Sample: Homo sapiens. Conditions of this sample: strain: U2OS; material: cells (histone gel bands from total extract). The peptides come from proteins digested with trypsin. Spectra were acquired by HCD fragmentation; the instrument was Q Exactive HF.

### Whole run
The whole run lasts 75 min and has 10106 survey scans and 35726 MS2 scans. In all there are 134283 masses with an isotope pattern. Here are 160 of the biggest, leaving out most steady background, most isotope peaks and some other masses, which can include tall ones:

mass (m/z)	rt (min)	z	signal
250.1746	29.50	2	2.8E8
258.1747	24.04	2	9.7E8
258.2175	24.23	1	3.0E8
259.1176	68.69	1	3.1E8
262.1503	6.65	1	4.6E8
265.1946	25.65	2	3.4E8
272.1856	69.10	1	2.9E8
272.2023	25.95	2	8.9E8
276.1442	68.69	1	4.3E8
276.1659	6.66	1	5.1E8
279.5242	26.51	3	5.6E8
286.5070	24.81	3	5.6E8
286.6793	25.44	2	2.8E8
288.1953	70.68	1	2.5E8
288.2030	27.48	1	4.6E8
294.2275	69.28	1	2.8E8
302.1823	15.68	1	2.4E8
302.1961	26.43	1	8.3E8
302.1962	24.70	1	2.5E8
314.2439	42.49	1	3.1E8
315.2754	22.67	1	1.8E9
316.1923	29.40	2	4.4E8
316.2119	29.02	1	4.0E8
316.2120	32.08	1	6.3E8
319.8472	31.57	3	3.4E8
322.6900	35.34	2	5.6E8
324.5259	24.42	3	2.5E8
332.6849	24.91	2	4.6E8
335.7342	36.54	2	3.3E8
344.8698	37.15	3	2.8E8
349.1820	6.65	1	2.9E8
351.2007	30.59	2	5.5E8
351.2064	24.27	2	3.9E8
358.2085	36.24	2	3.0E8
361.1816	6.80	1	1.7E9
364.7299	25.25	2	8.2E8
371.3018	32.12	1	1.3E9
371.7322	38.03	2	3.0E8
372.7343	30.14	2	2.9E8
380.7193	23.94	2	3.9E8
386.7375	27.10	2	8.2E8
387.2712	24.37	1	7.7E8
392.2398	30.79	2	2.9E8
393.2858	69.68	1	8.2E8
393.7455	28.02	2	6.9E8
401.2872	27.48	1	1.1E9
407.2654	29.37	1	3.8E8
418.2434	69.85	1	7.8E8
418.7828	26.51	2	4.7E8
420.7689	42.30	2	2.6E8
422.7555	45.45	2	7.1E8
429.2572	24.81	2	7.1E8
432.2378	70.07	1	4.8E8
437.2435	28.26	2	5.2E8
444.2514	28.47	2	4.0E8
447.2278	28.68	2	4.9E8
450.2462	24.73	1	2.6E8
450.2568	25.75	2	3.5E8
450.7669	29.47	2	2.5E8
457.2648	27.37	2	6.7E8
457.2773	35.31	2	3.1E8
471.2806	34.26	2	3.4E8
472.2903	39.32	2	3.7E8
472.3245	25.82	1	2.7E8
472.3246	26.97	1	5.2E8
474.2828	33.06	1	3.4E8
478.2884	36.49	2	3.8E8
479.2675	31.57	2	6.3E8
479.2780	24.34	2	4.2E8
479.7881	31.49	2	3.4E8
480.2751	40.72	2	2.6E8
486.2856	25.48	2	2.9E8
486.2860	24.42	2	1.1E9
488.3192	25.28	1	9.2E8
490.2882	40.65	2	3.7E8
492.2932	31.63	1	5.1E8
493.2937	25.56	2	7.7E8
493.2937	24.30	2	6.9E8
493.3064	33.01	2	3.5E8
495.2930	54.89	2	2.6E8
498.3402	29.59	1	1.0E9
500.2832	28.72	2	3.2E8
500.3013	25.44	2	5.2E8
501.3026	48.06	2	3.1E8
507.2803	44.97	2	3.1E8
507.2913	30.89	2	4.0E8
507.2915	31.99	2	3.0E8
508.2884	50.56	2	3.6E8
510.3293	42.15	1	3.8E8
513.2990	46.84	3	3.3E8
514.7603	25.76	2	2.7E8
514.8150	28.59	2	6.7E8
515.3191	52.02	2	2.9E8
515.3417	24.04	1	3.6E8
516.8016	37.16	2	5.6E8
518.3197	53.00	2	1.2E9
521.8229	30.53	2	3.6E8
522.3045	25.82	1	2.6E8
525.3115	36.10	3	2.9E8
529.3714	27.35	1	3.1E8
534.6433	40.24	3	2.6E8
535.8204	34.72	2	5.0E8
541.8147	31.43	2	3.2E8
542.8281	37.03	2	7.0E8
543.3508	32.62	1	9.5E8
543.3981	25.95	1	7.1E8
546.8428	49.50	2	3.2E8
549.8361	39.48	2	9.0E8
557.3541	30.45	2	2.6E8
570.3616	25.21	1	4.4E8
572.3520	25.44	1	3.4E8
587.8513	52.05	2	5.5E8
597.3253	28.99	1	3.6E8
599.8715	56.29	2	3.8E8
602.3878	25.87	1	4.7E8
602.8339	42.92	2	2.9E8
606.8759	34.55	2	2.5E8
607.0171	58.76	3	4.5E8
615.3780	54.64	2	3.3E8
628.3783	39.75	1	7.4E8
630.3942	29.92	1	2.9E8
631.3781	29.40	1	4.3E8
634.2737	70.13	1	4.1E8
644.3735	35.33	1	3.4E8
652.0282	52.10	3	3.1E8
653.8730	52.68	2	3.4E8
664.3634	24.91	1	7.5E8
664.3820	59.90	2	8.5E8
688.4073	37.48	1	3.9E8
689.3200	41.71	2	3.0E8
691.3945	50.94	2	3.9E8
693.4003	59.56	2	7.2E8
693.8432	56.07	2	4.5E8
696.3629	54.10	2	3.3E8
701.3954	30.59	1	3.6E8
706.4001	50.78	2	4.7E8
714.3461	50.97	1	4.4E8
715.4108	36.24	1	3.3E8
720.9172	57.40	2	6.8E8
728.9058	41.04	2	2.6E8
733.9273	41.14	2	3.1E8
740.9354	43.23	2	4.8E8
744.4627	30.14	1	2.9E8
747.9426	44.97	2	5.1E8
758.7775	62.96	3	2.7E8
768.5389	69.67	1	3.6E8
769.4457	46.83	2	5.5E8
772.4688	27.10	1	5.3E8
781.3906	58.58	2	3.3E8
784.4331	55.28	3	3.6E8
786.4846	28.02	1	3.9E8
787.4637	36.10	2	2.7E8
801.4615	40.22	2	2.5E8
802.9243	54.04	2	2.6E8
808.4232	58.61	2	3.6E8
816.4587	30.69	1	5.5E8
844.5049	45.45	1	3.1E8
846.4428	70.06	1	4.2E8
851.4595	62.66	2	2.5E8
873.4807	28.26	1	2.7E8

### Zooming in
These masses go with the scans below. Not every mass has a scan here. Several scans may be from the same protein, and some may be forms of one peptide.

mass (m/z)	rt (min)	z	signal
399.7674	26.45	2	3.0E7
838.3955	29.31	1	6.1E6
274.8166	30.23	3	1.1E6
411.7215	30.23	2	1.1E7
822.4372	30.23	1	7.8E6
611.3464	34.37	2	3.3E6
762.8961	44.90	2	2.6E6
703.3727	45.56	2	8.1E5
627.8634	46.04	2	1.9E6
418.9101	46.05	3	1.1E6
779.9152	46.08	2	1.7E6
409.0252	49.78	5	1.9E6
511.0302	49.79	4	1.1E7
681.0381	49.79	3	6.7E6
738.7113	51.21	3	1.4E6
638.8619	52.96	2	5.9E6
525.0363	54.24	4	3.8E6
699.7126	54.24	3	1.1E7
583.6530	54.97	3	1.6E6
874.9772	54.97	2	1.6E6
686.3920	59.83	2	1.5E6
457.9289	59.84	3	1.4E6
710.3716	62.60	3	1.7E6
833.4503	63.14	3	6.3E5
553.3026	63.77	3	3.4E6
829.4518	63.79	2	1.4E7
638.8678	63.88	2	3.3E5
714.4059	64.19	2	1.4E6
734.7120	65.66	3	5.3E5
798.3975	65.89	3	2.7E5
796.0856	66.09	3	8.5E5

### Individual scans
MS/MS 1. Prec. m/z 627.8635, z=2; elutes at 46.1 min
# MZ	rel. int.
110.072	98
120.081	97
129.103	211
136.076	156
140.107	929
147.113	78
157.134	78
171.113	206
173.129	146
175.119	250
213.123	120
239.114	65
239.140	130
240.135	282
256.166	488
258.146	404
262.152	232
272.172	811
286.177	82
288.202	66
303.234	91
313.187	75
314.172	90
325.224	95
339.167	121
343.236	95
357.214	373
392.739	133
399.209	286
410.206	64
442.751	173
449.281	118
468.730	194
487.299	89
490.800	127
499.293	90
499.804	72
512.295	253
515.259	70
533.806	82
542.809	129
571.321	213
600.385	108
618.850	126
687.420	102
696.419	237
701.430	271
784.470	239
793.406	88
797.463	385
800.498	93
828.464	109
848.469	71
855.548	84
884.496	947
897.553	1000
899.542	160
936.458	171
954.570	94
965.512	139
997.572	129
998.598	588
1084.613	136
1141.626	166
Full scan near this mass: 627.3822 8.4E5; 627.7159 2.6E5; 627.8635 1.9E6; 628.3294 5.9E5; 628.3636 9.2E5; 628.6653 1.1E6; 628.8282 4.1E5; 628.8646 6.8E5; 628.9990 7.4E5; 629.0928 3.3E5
Fragment ions: 175.119 y1 | 262.152 y2 | 399.209 y3 | 512.295 y4 | 696.419 y5 | 797.463 y6 | 884.496 y7 | 442.751 y7++ | 997.572 y8 | 499.293 y8++ | 1084.613 y9 | 542.809 y9++ | 1141.626 y10 | 571.321 y10++ | 171.113 b2 | 258.146 b3 | 533.806 y9-H2O++ | 240.135 b3-H2O | 110.072 imm(H)
Peptide: LGSLSTK(+56.03)LHSR
Assignment confidence: good

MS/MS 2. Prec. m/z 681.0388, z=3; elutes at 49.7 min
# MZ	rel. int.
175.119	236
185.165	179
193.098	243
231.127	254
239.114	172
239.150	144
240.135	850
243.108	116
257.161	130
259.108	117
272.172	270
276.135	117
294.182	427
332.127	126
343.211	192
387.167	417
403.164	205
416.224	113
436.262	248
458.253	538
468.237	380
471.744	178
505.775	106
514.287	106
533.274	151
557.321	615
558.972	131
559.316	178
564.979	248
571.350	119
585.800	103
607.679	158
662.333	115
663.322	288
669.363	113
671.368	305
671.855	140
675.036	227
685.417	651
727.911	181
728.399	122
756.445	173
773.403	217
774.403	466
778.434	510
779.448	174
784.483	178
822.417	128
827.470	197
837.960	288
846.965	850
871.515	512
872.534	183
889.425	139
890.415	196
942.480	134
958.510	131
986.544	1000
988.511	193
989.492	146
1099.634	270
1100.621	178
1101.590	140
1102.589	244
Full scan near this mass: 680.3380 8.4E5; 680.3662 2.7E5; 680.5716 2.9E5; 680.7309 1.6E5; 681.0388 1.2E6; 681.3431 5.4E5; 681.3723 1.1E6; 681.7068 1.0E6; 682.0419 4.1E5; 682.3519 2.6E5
Fragment ions: 175.119 y1 | 272.172 y2 | 458.253 y3 | 557.321 y4 | 685.417 y5 | 343.211 y5++ | 784.483 y6 | 871.515 y7 | 436.262 y7++ | 986.544 y8 | 1099.634 y9 | 671.368 y11++ | 727.911 y12++ | 778.434 y13++ | 846.965 y14++ | 564.979 y14+++ | 607.679 y15+++ | 942.480 b8 | 471.744 b8++ | 585.800 b10++ | 837.960 y14-H2O++ | 468.237 b4-H2O | 193.098 a2 | 675.036 prec-H2O+++ | 239.114 internal HT | 243.108 internal NQ
Peptide: GYKHTLNQIDSVKVWPR
Assignment confidence: firm

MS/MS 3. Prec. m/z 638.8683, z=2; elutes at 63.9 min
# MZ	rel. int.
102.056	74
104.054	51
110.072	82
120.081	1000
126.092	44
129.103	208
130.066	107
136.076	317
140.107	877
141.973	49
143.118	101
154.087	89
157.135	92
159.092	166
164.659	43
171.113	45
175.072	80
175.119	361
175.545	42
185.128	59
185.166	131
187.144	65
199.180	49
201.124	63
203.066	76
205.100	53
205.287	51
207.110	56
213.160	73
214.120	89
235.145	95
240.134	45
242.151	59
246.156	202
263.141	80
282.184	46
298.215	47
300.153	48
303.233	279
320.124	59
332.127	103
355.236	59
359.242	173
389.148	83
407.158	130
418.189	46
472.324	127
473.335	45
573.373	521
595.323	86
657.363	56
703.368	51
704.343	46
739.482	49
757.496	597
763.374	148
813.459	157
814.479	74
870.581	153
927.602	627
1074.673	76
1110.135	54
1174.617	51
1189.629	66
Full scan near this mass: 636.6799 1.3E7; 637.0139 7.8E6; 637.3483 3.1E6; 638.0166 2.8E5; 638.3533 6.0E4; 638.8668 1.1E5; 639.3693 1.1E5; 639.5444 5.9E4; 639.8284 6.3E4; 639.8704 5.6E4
Fragment ions: 175.119 y1 | 246.156 y2 | 359.242 y3 | 472.324 y4 | 573.373 y5 | 757.496 y6 | 870.581 y7 | 927.602 y8 | 1074.673 y9 | 203.066 b2 | 407.158 b4 | 739.482 y6-H2O | 332.127 b3-H2O | 389.148 b4-H2O | 175.072 a2 | 143.118 internal GL-CO | 157.135 internal LA-CO | 171.113 internal GL | 185.128 internal LA | 205.100 internal FG | 298.215 internal LK(+56.03) | 355.236 internal GLK(+56.03) | 120.081 imm(F)
Peptide: DSFGLK(+56.03)TLLAR
Assignment confidence: good

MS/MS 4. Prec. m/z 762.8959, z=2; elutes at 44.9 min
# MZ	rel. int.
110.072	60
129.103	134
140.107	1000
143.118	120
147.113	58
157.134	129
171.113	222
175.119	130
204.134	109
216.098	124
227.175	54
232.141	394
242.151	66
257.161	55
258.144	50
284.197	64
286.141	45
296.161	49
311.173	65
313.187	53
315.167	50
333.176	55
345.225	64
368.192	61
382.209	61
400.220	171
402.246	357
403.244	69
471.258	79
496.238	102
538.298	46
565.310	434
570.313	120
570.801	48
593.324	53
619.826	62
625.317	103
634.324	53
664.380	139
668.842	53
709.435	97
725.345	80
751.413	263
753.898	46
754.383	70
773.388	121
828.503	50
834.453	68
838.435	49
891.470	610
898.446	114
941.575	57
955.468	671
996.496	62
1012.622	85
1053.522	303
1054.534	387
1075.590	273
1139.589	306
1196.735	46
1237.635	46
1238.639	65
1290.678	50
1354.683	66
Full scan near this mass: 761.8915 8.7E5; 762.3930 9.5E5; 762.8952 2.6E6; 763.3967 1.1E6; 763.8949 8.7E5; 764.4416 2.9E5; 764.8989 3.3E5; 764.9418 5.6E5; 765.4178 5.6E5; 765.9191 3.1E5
Fragment ions: 175.119 y1 | 232.141 y2 | 345.225 y3 | 402.246 y4 | 565.310 y5 | 664.380 y6 | 751.413 y7 | 898.446 y8 | 955.468 y9 | 1139.589 y10 | 634.324 y11++ | 1354.683 y12 | 171.113 b2 | 258.144 b3 | 834.453 y8-CH4SO | 891.470 y9-CH4SO | 1075.590 y10-CH4SO | 625.317 y11-H2O++ | 1290.678 y12-CH4SO | 668.842 y12-H2O++ | 368.192 b4-H2O | 143.118 a2 | 753.898 prec-H2O++ | 754.383 prec-NH3++ | 216.098 internal SQ | 242.151 internal K(+56.03)G | 313.187 internal QK(+56.03) | 382.209 internal SQK(+56.03)-H2O | 400.220 internal SQK(+56.03) | 471.258 internal ASQK(+56.03)
Peptide: VASQK(+56.03)GM(+15.99)SVYGLGR
Assignment confidence: good

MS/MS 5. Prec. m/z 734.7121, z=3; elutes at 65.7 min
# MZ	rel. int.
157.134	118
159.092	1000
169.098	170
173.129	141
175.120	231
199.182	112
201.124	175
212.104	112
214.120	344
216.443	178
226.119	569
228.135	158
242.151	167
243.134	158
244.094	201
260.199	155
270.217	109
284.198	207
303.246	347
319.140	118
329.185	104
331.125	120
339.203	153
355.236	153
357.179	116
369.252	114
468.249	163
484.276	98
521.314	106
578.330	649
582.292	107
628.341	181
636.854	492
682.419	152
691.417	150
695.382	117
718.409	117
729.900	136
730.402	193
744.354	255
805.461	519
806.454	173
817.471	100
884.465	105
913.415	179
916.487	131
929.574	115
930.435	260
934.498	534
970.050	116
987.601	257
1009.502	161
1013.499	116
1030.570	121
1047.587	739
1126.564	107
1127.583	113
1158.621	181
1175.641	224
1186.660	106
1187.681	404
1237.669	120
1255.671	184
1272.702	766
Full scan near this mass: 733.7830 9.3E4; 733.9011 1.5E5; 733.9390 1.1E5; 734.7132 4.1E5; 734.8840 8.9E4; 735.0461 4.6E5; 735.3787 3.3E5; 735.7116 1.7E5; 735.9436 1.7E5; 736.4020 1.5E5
Fragment ions: 260.199 y2 | 521.314 y4 | 578.330 y5 | 691.417 y6 | 805.461 y7 | 934.498 y8 | 1047.587 y9 | 1175.641 y10 | 1272.702 y11 | 636.854 y11++ | 729.900 y12++ | 214.120 b2 | 744.354 b7 | 930.435 b8 | 916.487 y8-H2O | 1030.570 y9-NH3 | 1158.621 y10-NH3 | 1255.671 y11-NH3 | 628.341 y11-NH3++ | 913.415 b8-NH3 | 173.129 internal SL-CO | 201.124 internal SL | 226.119 internal PQ | 228.135 internal LN | 242.151 internal QL | 243.134 internal LE | 244.094 internal NE | 319.140 internal GNF | 331.125 internal NES | 339.203 internal PQL | 357.179 internal LEN | 468.249 internal PQLE | 582.292 internal PQLEN | 159.092 imm(W) | 730.402 y12++ isotope
Peptide: VNESSLNWPQLENIGNFIK
Assignment confidence: firm

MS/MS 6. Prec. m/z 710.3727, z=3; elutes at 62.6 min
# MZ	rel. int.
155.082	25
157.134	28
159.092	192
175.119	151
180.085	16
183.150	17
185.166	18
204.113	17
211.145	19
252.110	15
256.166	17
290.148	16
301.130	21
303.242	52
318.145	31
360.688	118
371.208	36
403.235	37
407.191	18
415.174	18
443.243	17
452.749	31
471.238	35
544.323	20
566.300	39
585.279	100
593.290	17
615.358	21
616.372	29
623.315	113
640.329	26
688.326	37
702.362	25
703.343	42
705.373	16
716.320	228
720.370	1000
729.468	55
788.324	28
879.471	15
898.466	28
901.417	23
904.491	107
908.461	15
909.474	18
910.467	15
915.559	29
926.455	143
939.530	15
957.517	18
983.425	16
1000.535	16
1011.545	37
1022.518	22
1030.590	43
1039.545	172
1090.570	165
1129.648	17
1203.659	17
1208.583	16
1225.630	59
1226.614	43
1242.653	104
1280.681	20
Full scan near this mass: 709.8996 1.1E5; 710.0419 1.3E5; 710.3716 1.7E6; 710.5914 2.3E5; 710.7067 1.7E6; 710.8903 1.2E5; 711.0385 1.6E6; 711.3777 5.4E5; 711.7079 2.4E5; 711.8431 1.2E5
Fragment ions: 175.119 y1 | 290.148 y2 | 403.235 y3 | 566.300 y4 | 623.315 y5 | 720.370 y6 | 360.688 y6++ | 904.491 y7 | 452.749 y7++ | 1090.570 y8 | 1203.659 y9 | 898.466 y14++ | 471.238 b4 | 585.279 b5 | 716.320 b6 | 407.191 b7++ | 926.455 b8 | 1039.545 b9 | 1225.630 b10 | 705.373 b11++ | 702.362 y6-H2O | 703.343 y6-NH3 | 908.461 b8-H2O | 1022.518 b9-NH3 | 1208.583 b10-NH3 | 443.243 a4 | 688.326 a6 | 1011.545 a9 | 155.082 internal PG | 183.150 internal PL-CO | 211.145 internal PL | 252.110 internal HN | 301.130 internal YH | 318.145 internal PGY | 371.208 internal WK(+56.03) | 415.174 internal YHN | 159.092 imm(W)
Peptide: AVYHNMPLIWK(+56.03)PGYLDR
Assignment confidence: good

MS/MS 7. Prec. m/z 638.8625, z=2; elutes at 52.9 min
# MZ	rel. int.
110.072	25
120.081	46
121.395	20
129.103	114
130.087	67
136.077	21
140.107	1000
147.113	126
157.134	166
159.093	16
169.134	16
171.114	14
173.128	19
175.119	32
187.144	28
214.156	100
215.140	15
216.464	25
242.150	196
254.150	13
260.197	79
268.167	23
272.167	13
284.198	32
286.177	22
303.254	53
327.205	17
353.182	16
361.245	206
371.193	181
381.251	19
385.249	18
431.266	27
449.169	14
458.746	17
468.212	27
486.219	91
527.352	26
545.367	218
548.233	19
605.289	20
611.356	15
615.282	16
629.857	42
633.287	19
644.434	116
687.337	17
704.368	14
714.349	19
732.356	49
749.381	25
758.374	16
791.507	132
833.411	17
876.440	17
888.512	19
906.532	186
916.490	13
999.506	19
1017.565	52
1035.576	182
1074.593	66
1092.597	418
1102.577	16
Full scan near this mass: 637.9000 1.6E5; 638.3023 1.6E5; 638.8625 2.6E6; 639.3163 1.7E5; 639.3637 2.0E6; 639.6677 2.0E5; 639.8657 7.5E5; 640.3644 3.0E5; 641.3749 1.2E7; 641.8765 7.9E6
Fragment ions: 147.113 y1 | 260.197 y2 | 361.245 y3 | 545.367 y4 | 644.434 y5 | 791.507 y6 | 906.532 y7 | 1035.576 y8 | 1092.597 y9 | 242.150 b2 | 371.193 b3 | 486.219 b4 | 633.287 b5 | 732.356 b6 | 458.746 b7++ | 129.103 y1-H2O | 130.087 y1-NH3 | 527.352 y4-H2O | 1017.565 y8-H2O | 1074.593 y9-H2O | 353.182 b3-H2O | 468.212 b4-H2O | 615.282 b5-H2O | 714.349 b6-H2O | 999.506 b8-H2O | 157.134 a1 | 214.156 a2 | 629.857 prec-H2O++ | 187.144 internal TL-CO | 215.140 internal TL | 268.167 internal K(+56.03)T-H2O | 284.198 internal VK(+56.03) | 286.177 internal K(+56.03)T | 431.266 internal FVK(+56.03) | 449.169 internal GEDF | 120.081 imm(F)
Peptide: K(+56.03)GEDFVK(+56.03)TLK
Assignment confidence: fair
Alternatives: (+56.03)-KGEDFVK(+56.03)TLK [speculative]
Positional isomers that this scan does not fully resolve.

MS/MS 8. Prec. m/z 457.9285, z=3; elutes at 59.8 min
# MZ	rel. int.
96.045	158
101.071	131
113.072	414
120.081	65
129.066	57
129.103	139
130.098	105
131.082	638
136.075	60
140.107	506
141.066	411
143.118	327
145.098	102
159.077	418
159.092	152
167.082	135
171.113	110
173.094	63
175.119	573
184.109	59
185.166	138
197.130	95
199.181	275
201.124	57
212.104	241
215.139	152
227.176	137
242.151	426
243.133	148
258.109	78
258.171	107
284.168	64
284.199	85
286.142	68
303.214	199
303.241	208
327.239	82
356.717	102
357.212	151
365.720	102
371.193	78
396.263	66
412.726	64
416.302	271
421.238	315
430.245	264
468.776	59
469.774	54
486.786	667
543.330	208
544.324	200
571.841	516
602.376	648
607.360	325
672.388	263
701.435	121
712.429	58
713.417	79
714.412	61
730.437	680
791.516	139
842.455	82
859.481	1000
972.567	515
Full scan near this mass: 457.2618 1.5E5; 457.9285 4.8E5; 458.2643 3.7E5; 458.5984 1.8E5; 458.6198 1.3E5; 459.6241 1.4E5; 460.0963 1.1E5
Fragment ions: 175.119 y1 | 303.214 y2 | 416.302 y3 | 602.376 y4 | 730.437 y5 | 365.720 y5++ | 859.481 y6 | 430.245 y6++ | 972.567 y7 | 486.786 y7++ | 543.330 y8++ | 571.841 y9++ | 607.360 y10++ | 159.077 b2 | 713.417 y5-NH3 | 357.212 y5-NH3++ | 842.455 y6-NH3 | 421.238 y6-H2O++ | 141.066 b2-H2O | 212.104 b3-H2O | 131.082 a2 | 129.066 internal AG | 143.118 internal GL-CO | 145.098 internal TA-CO | 171.113 internal GL | 173.094 internal TA | 199.181 internal LL-CO | 215.139 internal LE-CO | 227.176 internal LL | 242.151 internal AGL | 243.133 internal LE | 258.109 internal EQ | 284.199 internal GLL | 371.193 internal LEQ | 101.071 imm(Q) | 159.092 imm(W)
Peptide: GTAGLLEQWLKR
Assignment confidence: firm

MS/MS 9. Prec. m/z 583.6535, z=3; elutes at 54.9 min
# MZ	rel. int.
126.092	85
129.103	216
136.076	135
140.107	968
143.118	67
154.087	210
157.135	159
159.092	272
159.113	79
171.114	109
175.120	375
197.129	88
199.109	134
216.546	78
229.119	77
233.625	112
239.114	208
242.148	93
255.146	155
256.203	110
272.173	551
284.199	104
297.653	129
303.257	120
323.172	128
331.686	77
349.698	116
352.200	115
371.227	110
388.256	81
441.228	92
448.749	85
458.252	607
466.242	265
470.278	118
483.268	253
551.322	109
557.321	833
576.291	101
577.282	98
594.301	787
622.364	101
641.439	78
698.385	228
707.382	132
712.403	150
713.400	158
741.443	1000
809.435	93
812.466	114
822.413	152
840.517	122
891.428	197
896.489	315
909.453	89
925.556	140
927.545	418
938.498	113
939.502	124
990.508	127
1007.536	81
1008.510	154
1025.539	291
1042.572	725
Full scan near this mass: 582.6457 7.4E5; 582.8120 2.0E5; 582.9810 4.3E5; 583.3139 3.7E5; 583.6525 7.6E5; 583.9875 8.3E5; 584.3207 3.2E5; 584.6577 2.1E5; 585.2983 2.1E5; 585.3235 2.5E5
Against scan 2, the neutral mass is about 292.16 Da lighter. Shared peaks include scan 2's y1, y2, y3 and y4.
Fragment ions: 175.120 y1 | 272.173 y2 | 458.252 y3 | 557.321 y4 | 741.443 y5 | 371.227 y5++ | 840.517 y6 | 927.545 y7 | 1042.572 y8 | 239.114 b2 | 352.200 b3 | 466.242 b4 | 233.625 b4++ | 594.301 b5 | 297.653 b5++ | 707.382 b6 | 822.413 b7 | 909.453 b8 | 1008.510 b9 | 255.146 y2-NH3 | 441.228 y3-NH3 | 1025.539 y8-NH3 | 576.291 b5-H2O | 577.282 b5-NH3 | 891.428 b8-H2O | 990.508 b9-H2O | 229.119 internal ID | 242.148 internal QI | 256.203 internal VK(+56.03)-CO | 284.199 internal VK(+56.03) | 470.278 internal K(+56.03)VW | 159.092 imm(W)
Peptide: HTLNQIDSVK(+56.03)VWPR
Assignment confidence: good

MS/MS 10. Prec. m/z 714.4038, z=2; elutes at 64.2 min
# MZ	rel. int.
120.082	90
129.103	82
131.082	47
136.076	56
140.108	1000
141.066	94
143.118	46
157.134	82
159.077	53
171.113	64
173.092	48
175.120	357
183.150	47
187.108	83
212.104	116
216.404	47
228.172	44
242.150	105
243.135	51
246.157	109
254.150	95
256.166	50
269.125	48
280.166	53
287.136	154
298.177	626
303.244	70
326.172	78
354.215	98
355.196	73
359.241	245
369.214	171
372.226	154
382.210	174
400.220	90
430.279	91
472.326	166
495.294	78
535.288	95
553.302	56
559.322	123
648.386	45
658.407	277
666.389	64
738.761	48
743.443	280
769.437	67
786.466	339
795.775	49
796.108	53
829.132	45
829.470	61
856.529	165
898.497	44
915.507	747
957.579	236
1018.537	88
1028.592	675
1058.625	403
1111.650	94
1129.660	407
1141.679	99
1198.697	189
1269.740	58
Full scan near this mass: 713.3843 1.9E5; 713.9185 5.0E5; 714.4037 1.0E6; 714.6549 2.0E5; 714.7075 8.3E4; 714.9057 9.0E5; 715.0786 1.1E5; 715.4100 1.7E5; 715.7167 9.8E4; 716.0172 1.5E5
Relative to scan 8, the neutral mass is about 56.03 Da heavier. The peaks in common include scan 8's b2 and y1. Moved by the same mass: that scan's y2 to 359.241, y3 to 472.326, y4 to 658.407, y5 to 786.466, y6 to 915.507.
Fragment ions: 175.120 y1 | 359.241 y2 | 472.326 y3 | 658.407 y4 | 786.466 y5 | 915.507 y6 | 1028.592 y7 | 1141.679 y8 | 1198.697 y9 | 1269.740 y10 | 159.077 b2 | 287.136 b4 | 400.220 b5 | 769.437 y5-NH3 | 141.066 b2-H2O | 212.104 b3-H2O | 269.125 b4-H2O | 382.210 b5-H2O | 495.294 b6-H2O | 131.082 a2 | 372.226 a5 | 143.118 internal GL-CO | 171.113 internal GL | 173.092 internal TA | 242.150 internal AGL | 243.135 internal LE
Peptide: GTAGLLEQWLK(+56.03)R
Assignment confidence: good

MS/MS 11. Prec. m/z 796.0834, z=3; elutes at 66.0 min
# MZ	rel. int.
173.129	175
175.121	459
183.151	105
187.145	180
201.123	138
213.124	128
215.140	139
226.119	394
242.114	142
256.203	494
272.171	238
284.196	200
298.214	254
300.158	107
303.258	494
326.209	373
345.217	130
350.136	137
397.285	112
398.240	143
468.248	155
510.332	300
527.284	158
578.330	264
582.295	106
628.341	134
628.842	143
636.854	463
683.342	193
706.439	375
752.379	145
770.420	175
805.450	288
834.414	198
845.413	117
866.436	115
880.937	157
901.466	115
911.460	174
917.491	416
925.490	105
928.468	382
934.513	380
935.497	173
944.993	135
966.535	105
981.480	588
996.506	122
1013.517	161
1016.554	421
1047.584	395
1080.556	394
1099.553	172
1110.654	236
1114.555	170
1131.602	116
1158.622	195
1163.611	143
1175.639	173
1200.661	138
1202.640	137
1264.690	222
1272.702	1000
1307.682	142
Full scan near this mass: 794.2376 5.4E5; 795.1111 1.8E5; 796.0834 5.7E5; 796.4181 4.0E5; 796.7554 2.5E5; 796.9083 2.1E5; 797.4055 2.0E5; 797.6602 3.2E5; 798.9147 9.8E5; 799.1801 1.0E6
Relative to scan 5, the neutral mass is about 184.11 Da heavier. The peaks in common include scan 5's y5, y7, y8, y9, y10, y11 and y11++. Shifted by that mass: scan 5's b2 to 398.240 (b3 here), b7 to 928.468 (b8 here), b8 to 1114.555 (b9 here).
Fragment ions: 578.330 y5 | 805.450 y7 | 934.513 y8 | 1047.584 y9 | 1175.639 y10 | 1272.702 y11 | 636.854 y11++ | 284.196 b2 | 398.240 b3 | 527.284 b4 | 928.468 b8 | 1114.555 b9 | 917.491 y8-NH3 | 1158.622 y10-NH3 | 628.341 y11-NH3++ | 683.342 b6-H2O | 911.460 b8-NH3 | 981.480 b17-H2O++ | 256.203 a2 | 173.129 internal SL-CO | 201.123 internal SL | 226.119 internal PQ | 468.248 internal PQLE | 628.842 y11-NH3++ isotope
Peptide: K(+56.03)VNESSLNWPQLENIGNFIK
Assignment confidence: good
Alternatives: (+56.03)-KVNESSLNWPQLENIGNFIK [speculative]
Positional isomers that this scan does not fully resolve.

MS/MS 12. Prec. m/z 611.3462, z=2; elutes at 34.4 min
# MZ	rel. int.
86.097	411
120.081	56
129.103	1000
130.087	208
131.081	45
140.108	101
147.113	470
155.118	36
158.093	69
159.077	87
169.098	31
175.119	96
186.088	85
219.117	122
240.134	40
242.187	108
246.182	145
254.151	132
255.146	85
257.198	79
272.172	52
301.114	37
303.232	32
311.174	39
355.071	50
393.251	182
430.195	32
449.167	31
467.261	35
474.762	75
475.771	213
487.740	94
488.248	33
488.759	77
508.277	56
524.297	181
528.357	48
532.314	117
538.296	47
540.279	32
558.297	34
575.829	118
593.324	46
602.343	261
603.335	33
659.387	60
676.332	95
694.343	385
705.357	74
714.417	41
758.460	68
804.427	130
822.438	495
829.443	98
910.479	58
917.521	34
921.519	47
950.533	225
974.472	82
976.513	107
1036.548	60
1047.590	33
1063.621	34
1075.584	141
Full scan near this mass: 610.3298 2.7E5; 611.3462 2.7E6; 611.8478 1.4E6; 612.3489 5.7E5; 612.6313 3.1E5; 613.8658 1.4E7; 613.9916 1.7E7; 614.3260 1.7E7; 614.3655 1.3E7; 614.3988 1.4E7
Fragment ions: 147.113 y1 | 246.182 y2 | 393.251 y3 | 508.277 y4 | 694.343 y6 | 822.438 y7 | 950.533 y8 | 475.771 y8++ | 1063.621 y9 | 532.314 y9++ | 575.829 y10++ | 159.077 b2 | 528.357 b5 | 714.417 b7 | 829.443 b8 | 976.513 b9 | 488.759 b9++ | 1075.584 b10 | 538.296 b10++ | 129.103 y1-H2O | 130.087 y1-NH3 | 676.332 y6-H2O | 804.427 y7-H2O | 467.261 y8-NH3++ | 254.151 b3-H2O | 131.081 a2 | 1047.590 a10 | 602.343 prec-H2O++ | 242.187 internal IK | 257.198 internal KK | 430.195 internal KGED | 449.167 internal GEDF | 86.097 imm(L/I) | 120.081 imm(F)
Peptide: ASIKKGEDFVK
Assignment confidence: firm

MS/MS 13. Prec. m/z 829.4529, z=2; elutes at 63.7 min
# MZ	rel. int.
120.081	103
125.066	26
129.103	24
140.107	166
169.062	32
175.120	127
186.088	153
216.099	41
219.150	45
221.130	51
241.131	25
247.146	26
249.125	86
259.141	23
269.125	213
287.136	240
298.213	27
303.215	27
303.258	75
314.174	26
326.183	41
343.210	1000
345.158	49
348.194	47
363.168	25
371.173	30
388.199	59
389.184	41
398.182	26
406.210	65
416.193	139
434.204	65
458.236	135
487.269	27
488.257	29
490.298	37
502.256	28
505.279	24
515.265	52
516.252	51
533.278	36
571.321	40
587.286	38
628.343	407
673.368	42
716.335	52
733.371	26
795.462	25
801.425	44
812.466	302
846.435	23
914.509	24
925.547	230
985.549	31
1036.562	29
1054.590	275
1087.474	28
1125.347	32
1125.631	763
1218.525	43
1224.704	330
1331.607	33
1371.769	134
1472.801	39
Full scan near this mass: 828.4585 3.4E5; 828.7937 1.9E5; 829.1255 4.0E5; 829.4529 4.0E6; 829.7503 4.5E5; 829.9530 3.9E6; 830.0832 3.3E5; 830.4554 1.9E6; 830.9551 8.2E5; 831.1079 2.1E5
Fragment ions: 175.120 y1 | 343.210 y3 | 458.236 y4 | 571.321 y5 | 628.343 y6 | 812.466 y7 | 925.547 y8 | 1054.590 y9 | 1125.631 y10 | 1224.704 y11 | 1371.769 y12 | 1472.801 y13 | 186.088 b2 | 287.136 b3 | 434.204 b4 | 533.278 b5 | 846.435 b8 | 326.183 y3-NH3 | 169.062 b2-NH3 | 269.125 b3-H2O | 416.193 b4-H2O | 515.265 b5-H2O | 516.252 b5-NH3 | 587.286 b6-NH3 | 716.335 b7-NH3 | 259.141 a3 | 406.210 a4 | 505.279 a5 | 216.099 internal NT | 219.150 internal FV-CO | 221.130 internal TF-CO | 247.146 internal FV | 249.125 internal TF | 298.213 internal LK(+56.03) | 314.174 internal AEL | 345.158 internal NTF-H2O | 348.194 internal TFV | 363.168 internal NTF | 120.081 imm(F)
Peptide: ANTFVAELK(+56.03)GLDPAR
Assignment confidence: good

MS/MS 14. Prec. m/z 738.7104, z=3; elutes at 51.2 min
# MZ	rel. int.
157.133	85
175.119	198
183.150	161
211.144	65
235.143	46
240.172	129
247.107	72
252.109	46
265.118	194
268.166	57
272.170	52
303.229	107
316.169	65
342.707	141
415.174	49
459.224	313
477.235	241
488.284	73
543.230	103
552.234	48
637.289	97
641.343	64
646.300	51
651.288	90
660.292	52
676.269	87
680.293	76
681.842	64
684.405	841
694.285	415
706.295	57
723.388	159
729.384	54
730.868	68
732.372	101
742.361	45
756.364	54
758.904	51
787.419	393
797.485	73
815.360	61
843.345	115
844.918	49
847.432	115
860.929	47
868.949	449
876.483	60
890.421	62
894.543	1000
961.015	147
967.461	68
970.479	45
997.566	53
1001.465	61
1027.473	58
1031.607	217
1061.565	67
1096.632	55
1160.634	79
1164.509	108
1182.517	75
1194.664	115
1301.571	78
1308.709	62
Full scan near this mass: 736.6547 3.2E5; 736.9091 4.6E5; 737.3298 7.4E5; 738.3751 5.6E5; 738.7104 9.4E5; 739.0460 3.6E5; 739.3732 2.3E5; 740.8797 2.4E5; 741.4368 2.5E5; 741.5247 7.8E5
Fragment ions: 175.119 y1 | 488.284 y4 | 684.405 y6 | 342.707 y6++ | 797.485 y7 | 894.543 y8 | 1031.607 y9 | 1194.664 y10 | 1308.709 y11 | 723.388 y12++ | 758.904 y13++ | 787.419 y14++ | 868.949 y15++ | 961.015 y16++ | 477.235 b3 | 1182.517 b9 | 660.292 b10++ | 459.224 b3-H2O | 680.293 b5-NH3 | 1164.509 b9-H2O | 1301.571 b10-H2O | 651.288 b10-H2O++ | 756.364 b12-H2O++ | 890.421 b15-NH3++ | 265.118 a2 | 732.372 prec-H2O+++ | 183.150 internal PL-CO | 211.144 internal PL | 252.109 internal HN | 268.166 internal PVA | 415.174 internal HNY | 552.234 internal HNYH
Peptide: EYK(+56.03)YGAHNYHPLPVALER selected as M+1
Assignment confidence: good

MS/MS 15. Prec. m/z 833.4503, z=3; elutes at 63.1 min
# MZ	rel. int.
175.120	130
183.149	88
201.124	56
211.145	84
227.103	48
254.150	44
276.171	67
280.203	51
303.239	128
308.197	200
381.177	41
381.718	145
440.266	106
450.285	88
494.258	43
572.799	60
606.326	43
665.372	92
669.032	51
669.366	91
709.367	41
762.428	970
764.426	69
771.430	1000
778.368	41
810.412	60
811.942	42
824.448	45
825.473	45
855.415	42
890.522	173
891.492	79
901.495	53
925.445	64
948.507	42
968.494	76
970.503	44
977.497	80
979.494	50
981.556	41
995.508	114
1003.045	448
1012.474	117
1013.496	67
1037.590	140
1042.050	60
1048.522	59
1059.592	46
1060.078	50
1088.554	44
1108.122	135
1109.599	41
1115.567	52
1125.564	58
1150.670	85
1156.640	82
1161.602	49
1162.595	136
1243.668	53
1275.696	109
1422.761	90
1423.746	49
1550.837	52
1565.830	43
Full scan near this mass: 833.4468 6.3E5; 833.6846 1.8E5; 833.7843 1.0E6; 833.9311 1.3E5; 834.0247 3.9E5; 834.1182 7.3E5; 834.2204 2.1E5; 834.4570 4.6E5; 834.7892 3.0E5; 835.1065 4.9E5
Fragment ions: 175.120 y1 | 440.266 y4 | 665.372 y6 | 762.428 y7 | 381.718 y7++ | 890.522 y8 | 1037.590 y9 | 1150.670 y10 | 825.473 y14++ | 1003.045 y17++ | 1059.592 y18++ | 1108.122 y19++ | 1156.640 y20++ | 771.430 y20+++ | 381.177 b4 | 494.258 b5 | 183.149 internal PL-CO | 201.124 internal LS | 211.145 internal PL | 227.103 internal EP | 276.171 internal FK | 308.197 internal PPL
Peptide: GEPPLPEEDLSK(+56.03)LFKPPQPPAR
Assignment confidence: fair

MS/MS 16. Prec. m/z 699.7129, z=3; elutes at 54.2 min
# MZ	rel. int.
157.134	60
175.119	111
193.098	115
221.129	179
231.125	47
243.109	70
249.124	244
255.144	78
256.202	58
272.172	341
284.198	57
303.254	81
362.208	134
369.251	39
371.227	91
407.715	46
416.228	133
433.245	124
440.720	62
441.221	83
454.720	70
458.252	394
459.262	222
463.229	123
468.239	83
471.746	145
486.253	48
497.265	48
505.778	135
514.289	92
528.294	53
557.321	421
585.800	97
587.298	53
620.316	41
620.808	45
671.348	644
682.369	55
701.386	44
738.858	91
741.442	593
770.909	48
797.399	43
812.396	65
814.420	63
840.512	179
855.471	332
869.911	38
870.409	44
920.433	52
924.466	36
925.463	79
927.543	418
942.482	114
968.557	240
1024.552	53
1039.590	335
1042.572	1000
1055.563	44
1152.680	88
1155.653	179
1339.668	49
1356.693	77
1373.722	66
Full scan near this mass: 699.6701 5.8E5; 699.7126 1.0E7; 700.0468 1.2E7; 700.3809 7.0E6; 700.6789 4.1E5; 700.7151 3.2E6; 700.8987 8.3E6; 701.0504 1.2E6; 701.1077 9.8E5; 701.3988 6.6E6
Compared with scan 2, the neutral mass is about 56.02 Da heavier. Shared peaks include scan 2's b8, b8++, b10++, y1, y2, y3 and y4. Moved by the same mass, divided by the ion's charge: scan 2's y5 to 741.442, y5++ to 371.227, y6 to 840.512, y7 to 927.543, y8 to 1042.572.
Fragment ions: 175.119 y1 | 272.172 y2 | 458.252 y3 | 557.321 y4 | 741.442 y5 | 371.227 y5++ | 840.512 y6 | 927.543 y7 | 1042.572 y8 | 1155.653 y9 | 587.298 b5 | 814.420 b7 | 407.715 b7++ | 942.482 b8 | 471.746 b8++ | 1055.563 b9 | 585.800 b10++ | 1356.693 b12 | 770.909 b13++ | 255.144 y2-NH3 | 441.221 y3-NH3 | 1024.552 y8-H2O | 468.239 b4-H2O | 682.369 b6-H2O | 797.399 b7-NH3 | 924.466 b8-H2O | 925.463 b8-NH3 | 463.229 b8-NH3++ | 620.316 b11-H2O++ | 620.808 b11-NH3++ | 1339.668 b12-NH3 | 193.098 a2 | 243.109 internal NQ | 256.202 internal VK(+56.03)-CO | 284.198 internal VK(+56.03) | 486.253 internal DSVK(+56.03)
Peptide: GYKHTLNQIDSVK(+56.03)VWPR
Assignment confidence: good

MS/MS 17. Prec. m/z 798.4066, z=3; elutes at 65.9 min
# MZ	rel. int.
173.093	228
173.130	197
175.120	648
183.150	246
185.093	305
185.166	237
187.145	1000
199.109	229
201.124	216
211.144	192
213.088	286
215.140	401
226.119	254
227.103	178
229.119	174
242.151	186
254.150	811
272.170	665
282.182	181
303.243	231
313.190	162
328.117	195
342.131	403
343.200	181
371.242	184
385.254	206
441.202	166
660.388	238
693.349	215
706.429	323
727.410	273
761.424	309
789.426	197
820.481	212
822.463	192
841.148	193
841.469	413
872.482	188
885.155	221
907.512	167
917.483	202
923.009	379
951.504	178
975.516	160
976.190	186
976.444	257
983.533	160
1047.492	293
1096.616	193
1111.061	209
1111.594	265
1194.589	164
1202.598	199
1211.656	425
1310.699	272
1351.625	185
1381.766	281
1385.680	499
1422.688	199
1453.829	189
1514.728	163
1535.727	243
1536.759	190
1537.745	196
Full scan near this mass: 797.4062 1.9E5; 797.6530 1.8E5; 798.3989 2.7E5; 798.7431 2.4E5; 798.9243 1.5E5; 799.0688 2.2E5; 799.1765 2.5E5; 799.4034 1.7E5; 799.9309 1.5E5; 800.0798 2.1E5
Fragment ions: 175.120 y1 | 272.170 y2 | 385.254 y3 | 706.429 y5 | 820.481 y6 | 1096.616 y8 | 1211.656 y9 | 1310.699 y10 | 1381.766 y11 | 213.088 b2 | 328.117 b3 | 185.093 a2 | 242.151 internal AAV
Peptide: DPDTEQAALAAVDYINK(+56.03)HLPR
Assignment confidence: good

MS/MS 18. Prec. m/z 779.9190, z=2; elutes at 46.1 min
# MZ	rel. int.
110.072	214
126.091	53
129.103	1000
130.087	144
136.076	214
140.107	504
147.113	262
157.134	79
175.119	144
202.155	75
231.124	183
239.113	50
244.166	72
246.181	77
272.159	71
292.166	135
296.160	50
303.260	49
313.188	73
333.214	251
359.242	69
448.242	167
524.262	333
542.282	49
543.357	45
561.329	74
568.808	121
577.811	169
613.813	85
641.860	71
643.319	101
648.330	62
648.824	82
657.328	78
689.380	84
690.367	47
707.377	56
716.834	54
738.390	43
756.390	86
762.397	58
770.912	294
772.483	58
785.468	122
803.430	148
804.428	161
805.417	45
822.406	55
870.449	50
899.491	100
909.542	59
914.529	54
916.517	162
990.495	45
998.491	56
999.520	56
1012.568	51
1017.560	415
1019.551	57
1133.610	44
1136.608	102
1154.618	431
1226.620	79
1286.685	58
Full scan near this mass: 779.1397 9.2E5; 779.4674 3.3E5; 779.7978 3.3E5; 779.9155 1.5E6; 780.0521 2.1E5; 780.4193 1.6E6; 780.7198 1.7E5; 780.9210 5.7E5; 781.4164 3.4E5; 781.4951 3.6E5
Fragment ions: 147.113 y1 | 246.181 y2 | 333.214 y3 | 448.242 y4 | 561.329 y5 | 689.380 y6 | 803.430 y7 | 916.517 y8 | 1017.560 y9 | 1154.618 y10 | 577.811 y10++ | 643.319 b5 | 870.449 b7 | 1226.620 b10 | 613.813 b10++ | 657.328 b11++ | 129.103 y1-H2O | 130.087 y1-NH3 | 899.491 y8-NH3 | 1136.608 y10-H2O | 568.808 y10-H2O++ | 524.262 b4-H2O | 738.390 b6-H2O | 648.330 b11-H2O++ | 648.824 b11-NH3++ | 770.912 prec-H2O++ | 239.113 internal HT | 110.072 imm(H) | 136.076 imm(Y)
Peptide: GYK(+56.03)HTLNQIDSVK
Assignment confidence: speculative

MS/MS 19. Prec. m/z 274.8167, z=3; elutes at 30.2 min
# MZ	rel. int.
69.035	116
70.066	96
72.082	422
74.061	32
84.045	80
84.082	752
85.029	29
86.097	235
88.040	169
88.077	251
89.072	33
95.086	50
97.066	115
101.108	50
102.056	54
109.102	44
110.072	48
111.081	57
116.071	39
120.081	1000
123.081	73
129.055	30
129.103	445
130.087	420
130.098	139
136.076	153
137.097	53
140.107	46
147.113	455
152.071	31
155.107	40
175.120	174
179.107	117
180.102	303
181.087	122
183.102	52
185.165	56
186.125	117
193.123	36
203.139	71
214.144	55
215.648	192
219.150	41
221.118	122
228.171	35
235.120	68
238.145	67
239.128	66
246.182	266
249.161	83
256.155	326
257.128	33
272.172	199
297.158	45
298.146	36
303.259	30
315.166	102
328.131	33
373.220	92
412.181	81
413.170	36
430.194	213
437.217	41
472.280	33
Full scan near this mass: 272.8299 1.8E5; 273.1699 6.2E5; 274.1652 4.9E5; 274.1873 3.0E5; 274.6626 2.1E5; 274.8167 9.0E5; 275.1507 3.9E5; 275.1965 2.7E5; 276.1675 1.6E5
Relative to scan 12, the neutral mass is about 399.25 Da lighter. Shared peaks include scan 12's y1 and y2. Shifted by that mass: scan 12's b7 to 315.166 (b3 here), b8 to 430.194 (b4 here).
Fragment ions: 147.113 y1 | 74.061 y1++ | 246.182 y2 | 186.125 b2 | 315.166 b3 | 430.194 b4 | 129.103 y1-H2O | 130.087 y1-NH3 | 228.171 y2-H2O | 297.158 b3-H2O | 412.181 b4-H2O | 413.170 b4-NH3 | 101.108 a1 | 72.082 imm(V) | 84.045 imm(E-H2O) | 84.082 imm(K-NH3) | 88.040 imm(D) | 102.056 imm(E) | 120.081 imm(F)
Peptide: KGEDFVK
Assignment confidence: good

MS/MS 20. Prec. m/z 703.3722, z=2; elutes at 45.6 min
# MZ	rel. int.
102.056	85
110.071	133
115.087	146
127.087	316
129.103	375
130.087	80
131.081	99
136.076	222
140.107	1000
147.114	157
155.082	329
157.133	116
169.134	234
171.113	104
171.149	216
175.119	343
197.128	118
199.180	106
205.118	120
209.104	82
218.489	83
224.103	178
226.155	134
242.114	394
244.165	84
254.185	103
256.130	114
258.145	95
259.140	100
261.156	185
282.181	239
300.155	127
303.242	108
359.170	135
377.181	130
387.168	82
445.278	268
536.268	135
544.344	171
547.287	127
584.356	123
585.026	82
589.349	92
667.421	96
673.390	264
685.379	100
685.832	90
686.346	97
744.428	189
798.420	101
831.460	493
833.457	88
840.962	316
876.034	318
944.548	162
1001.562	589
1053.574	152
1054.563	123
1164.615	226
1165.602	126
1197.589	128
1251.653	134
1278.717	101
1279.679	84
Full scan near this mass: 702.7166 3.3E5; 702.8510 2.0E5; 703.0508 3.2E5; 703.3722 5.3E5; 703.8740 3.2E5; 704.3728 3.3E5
Fragment ions: 147.114 y1 | 261.156 y2 | 445.278 y3 | 544.344 y4 | 673.390 y5 | 744.428 y6 | 831.460 y7 | 944.548 y8 | 1001.562 y9 | 1164.615 y10 | 1251.653 y11 | 155.082 b2 | 242.114 b3 | 129.103 y1-H2O | 130.087 y1-NH3 | 224.103 b3-H2O | 387.168 b4-H2O | 127.087 a2 | 258.145 internal GLS | 300.155 internal AEV | 102.056 imm(E) | 136.076 imm(Y)
Peptide: GPSYGLSAEVK(+56.03)NK
Assignment confidence: good

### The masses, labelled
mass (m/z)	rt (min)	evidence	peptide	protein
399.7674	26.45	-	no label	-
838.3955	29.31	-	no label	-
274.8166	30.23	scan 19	KGEDFVK	MDH2
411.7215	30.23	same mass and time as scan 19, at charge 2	KGEDFVK	MDH2
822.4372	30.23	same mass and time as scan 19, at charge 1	KGEDFVK	MDH2
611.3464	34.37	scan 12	ASIKKGEDFVK	MDH2
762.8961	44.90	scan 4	VASQK(+56.03)GM(+15.99)SVYGLGR	CNN3
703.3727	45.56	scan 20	GPSYGLSAEVK(+56.03)NK	CNN3
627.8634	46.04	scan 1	LGSLSTK(+56.03)LHSR	PLIN2
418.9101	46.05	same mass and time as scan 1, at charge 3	LGSLSTK(+56.03)LHSR	PLIN2
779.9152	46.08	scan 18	GYK(+56.03)HTLNQIDSVK (only a guess)	AHSG of Bos taurus, a contaminant, if the peptide is right
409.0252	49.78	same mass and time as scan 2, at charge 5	GYKHTLNQIDSVKVWPR	AHSG of Bos taurus, a contaminant
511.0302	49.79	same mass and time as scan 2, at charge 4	GYKHTLNQIDSVKVWPR	AHSG of Bos taurus, a contaminant
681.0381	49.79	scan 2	GYKHTLNQIDSVKVWPR	AHSG of Bos taurus, a contaminant
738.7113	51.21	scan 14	EYK(+56.03)YGAHNYHPLPVALER selected as M+1	OAT
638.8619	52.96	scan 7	K(+56.03)GEDFVK(+56.03)TLK (site uncertain)	MDH2
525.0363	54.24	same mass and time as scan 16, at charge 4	GYKHTLNQIDSVK(+56.03)VWPR	AHSG of Bos taurus, a contaminant
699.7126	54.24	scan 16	GYKHTLNQIDSVK(+56.03)VWPR	AHSG of Bos taurus, a contaminant
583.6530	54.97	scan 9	HTLNQIDSVK(+56.03)VWPR	AHSG of Bos taurus, a contaminant
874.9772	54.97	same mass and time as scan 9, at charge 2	HTLNQIDSVK(+56.03)VWPR	AHSG of Bos taurus, a contaminant
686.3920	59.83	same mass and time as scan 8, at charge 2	GTAGLLEQWLKR	HMCES
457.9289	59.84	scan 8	GTAGLLEQWLKR	HMCES
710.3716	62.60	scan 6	AVYHNMPLIWK(+56.03)PGYLDR	MRPS27
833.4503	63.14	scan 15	GEPPLPEEDLSK(+56.03)LFKPPQPPAR (uncertain)	EIF3H, if the peptide is right
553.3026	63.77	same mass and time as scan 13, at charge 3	ANTFVAELK(+56.03)GLDPAR	MDH2
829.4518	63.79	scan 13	ANTFVAELK(+56.03)GLDPAR	MDH2
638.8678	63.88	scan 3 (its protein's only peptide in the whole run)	DSFGLK(+56.03)TLLAR	PPT2 (rests on one peptide)
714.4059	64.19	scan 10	GTAGLLEQWLK(+56.03)R	HMCES
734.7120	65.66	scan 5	VNESSLNWPQLENIGNFIK	CNN3
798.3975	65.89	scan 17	DPDTEQAALAAVDYINK(+56.03)HLPR	AHSG of Bos taurus, a contaminant
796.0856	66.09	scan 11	K(+56.03)VNESSLNWPQLENIGNFIK (site uncertain)	CNN3

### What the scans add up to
- Scans 2, 9, 16 and 17: 3 peptides of Alpha-2-HS-glycoprotein (AHSG, P12763, Bos taurus), a common contaminant. These scans cover residues 34-71 of its 359 residues. Scan 18 may belong here too.
- Scans 4, 5, 11 and 20: 4 peptides of Calponin-3 (CNN3, Q15417). These scans cover residues 7-19, 72-91 and 252-265 of its 329 residues.
- Scans 7, 12, 13 and 19: 4 peptides of Malate dehydrogenase, mitochondrial (MDH2, P40926). These scans cover residues 177-191 and 325-338 of its 338 residues.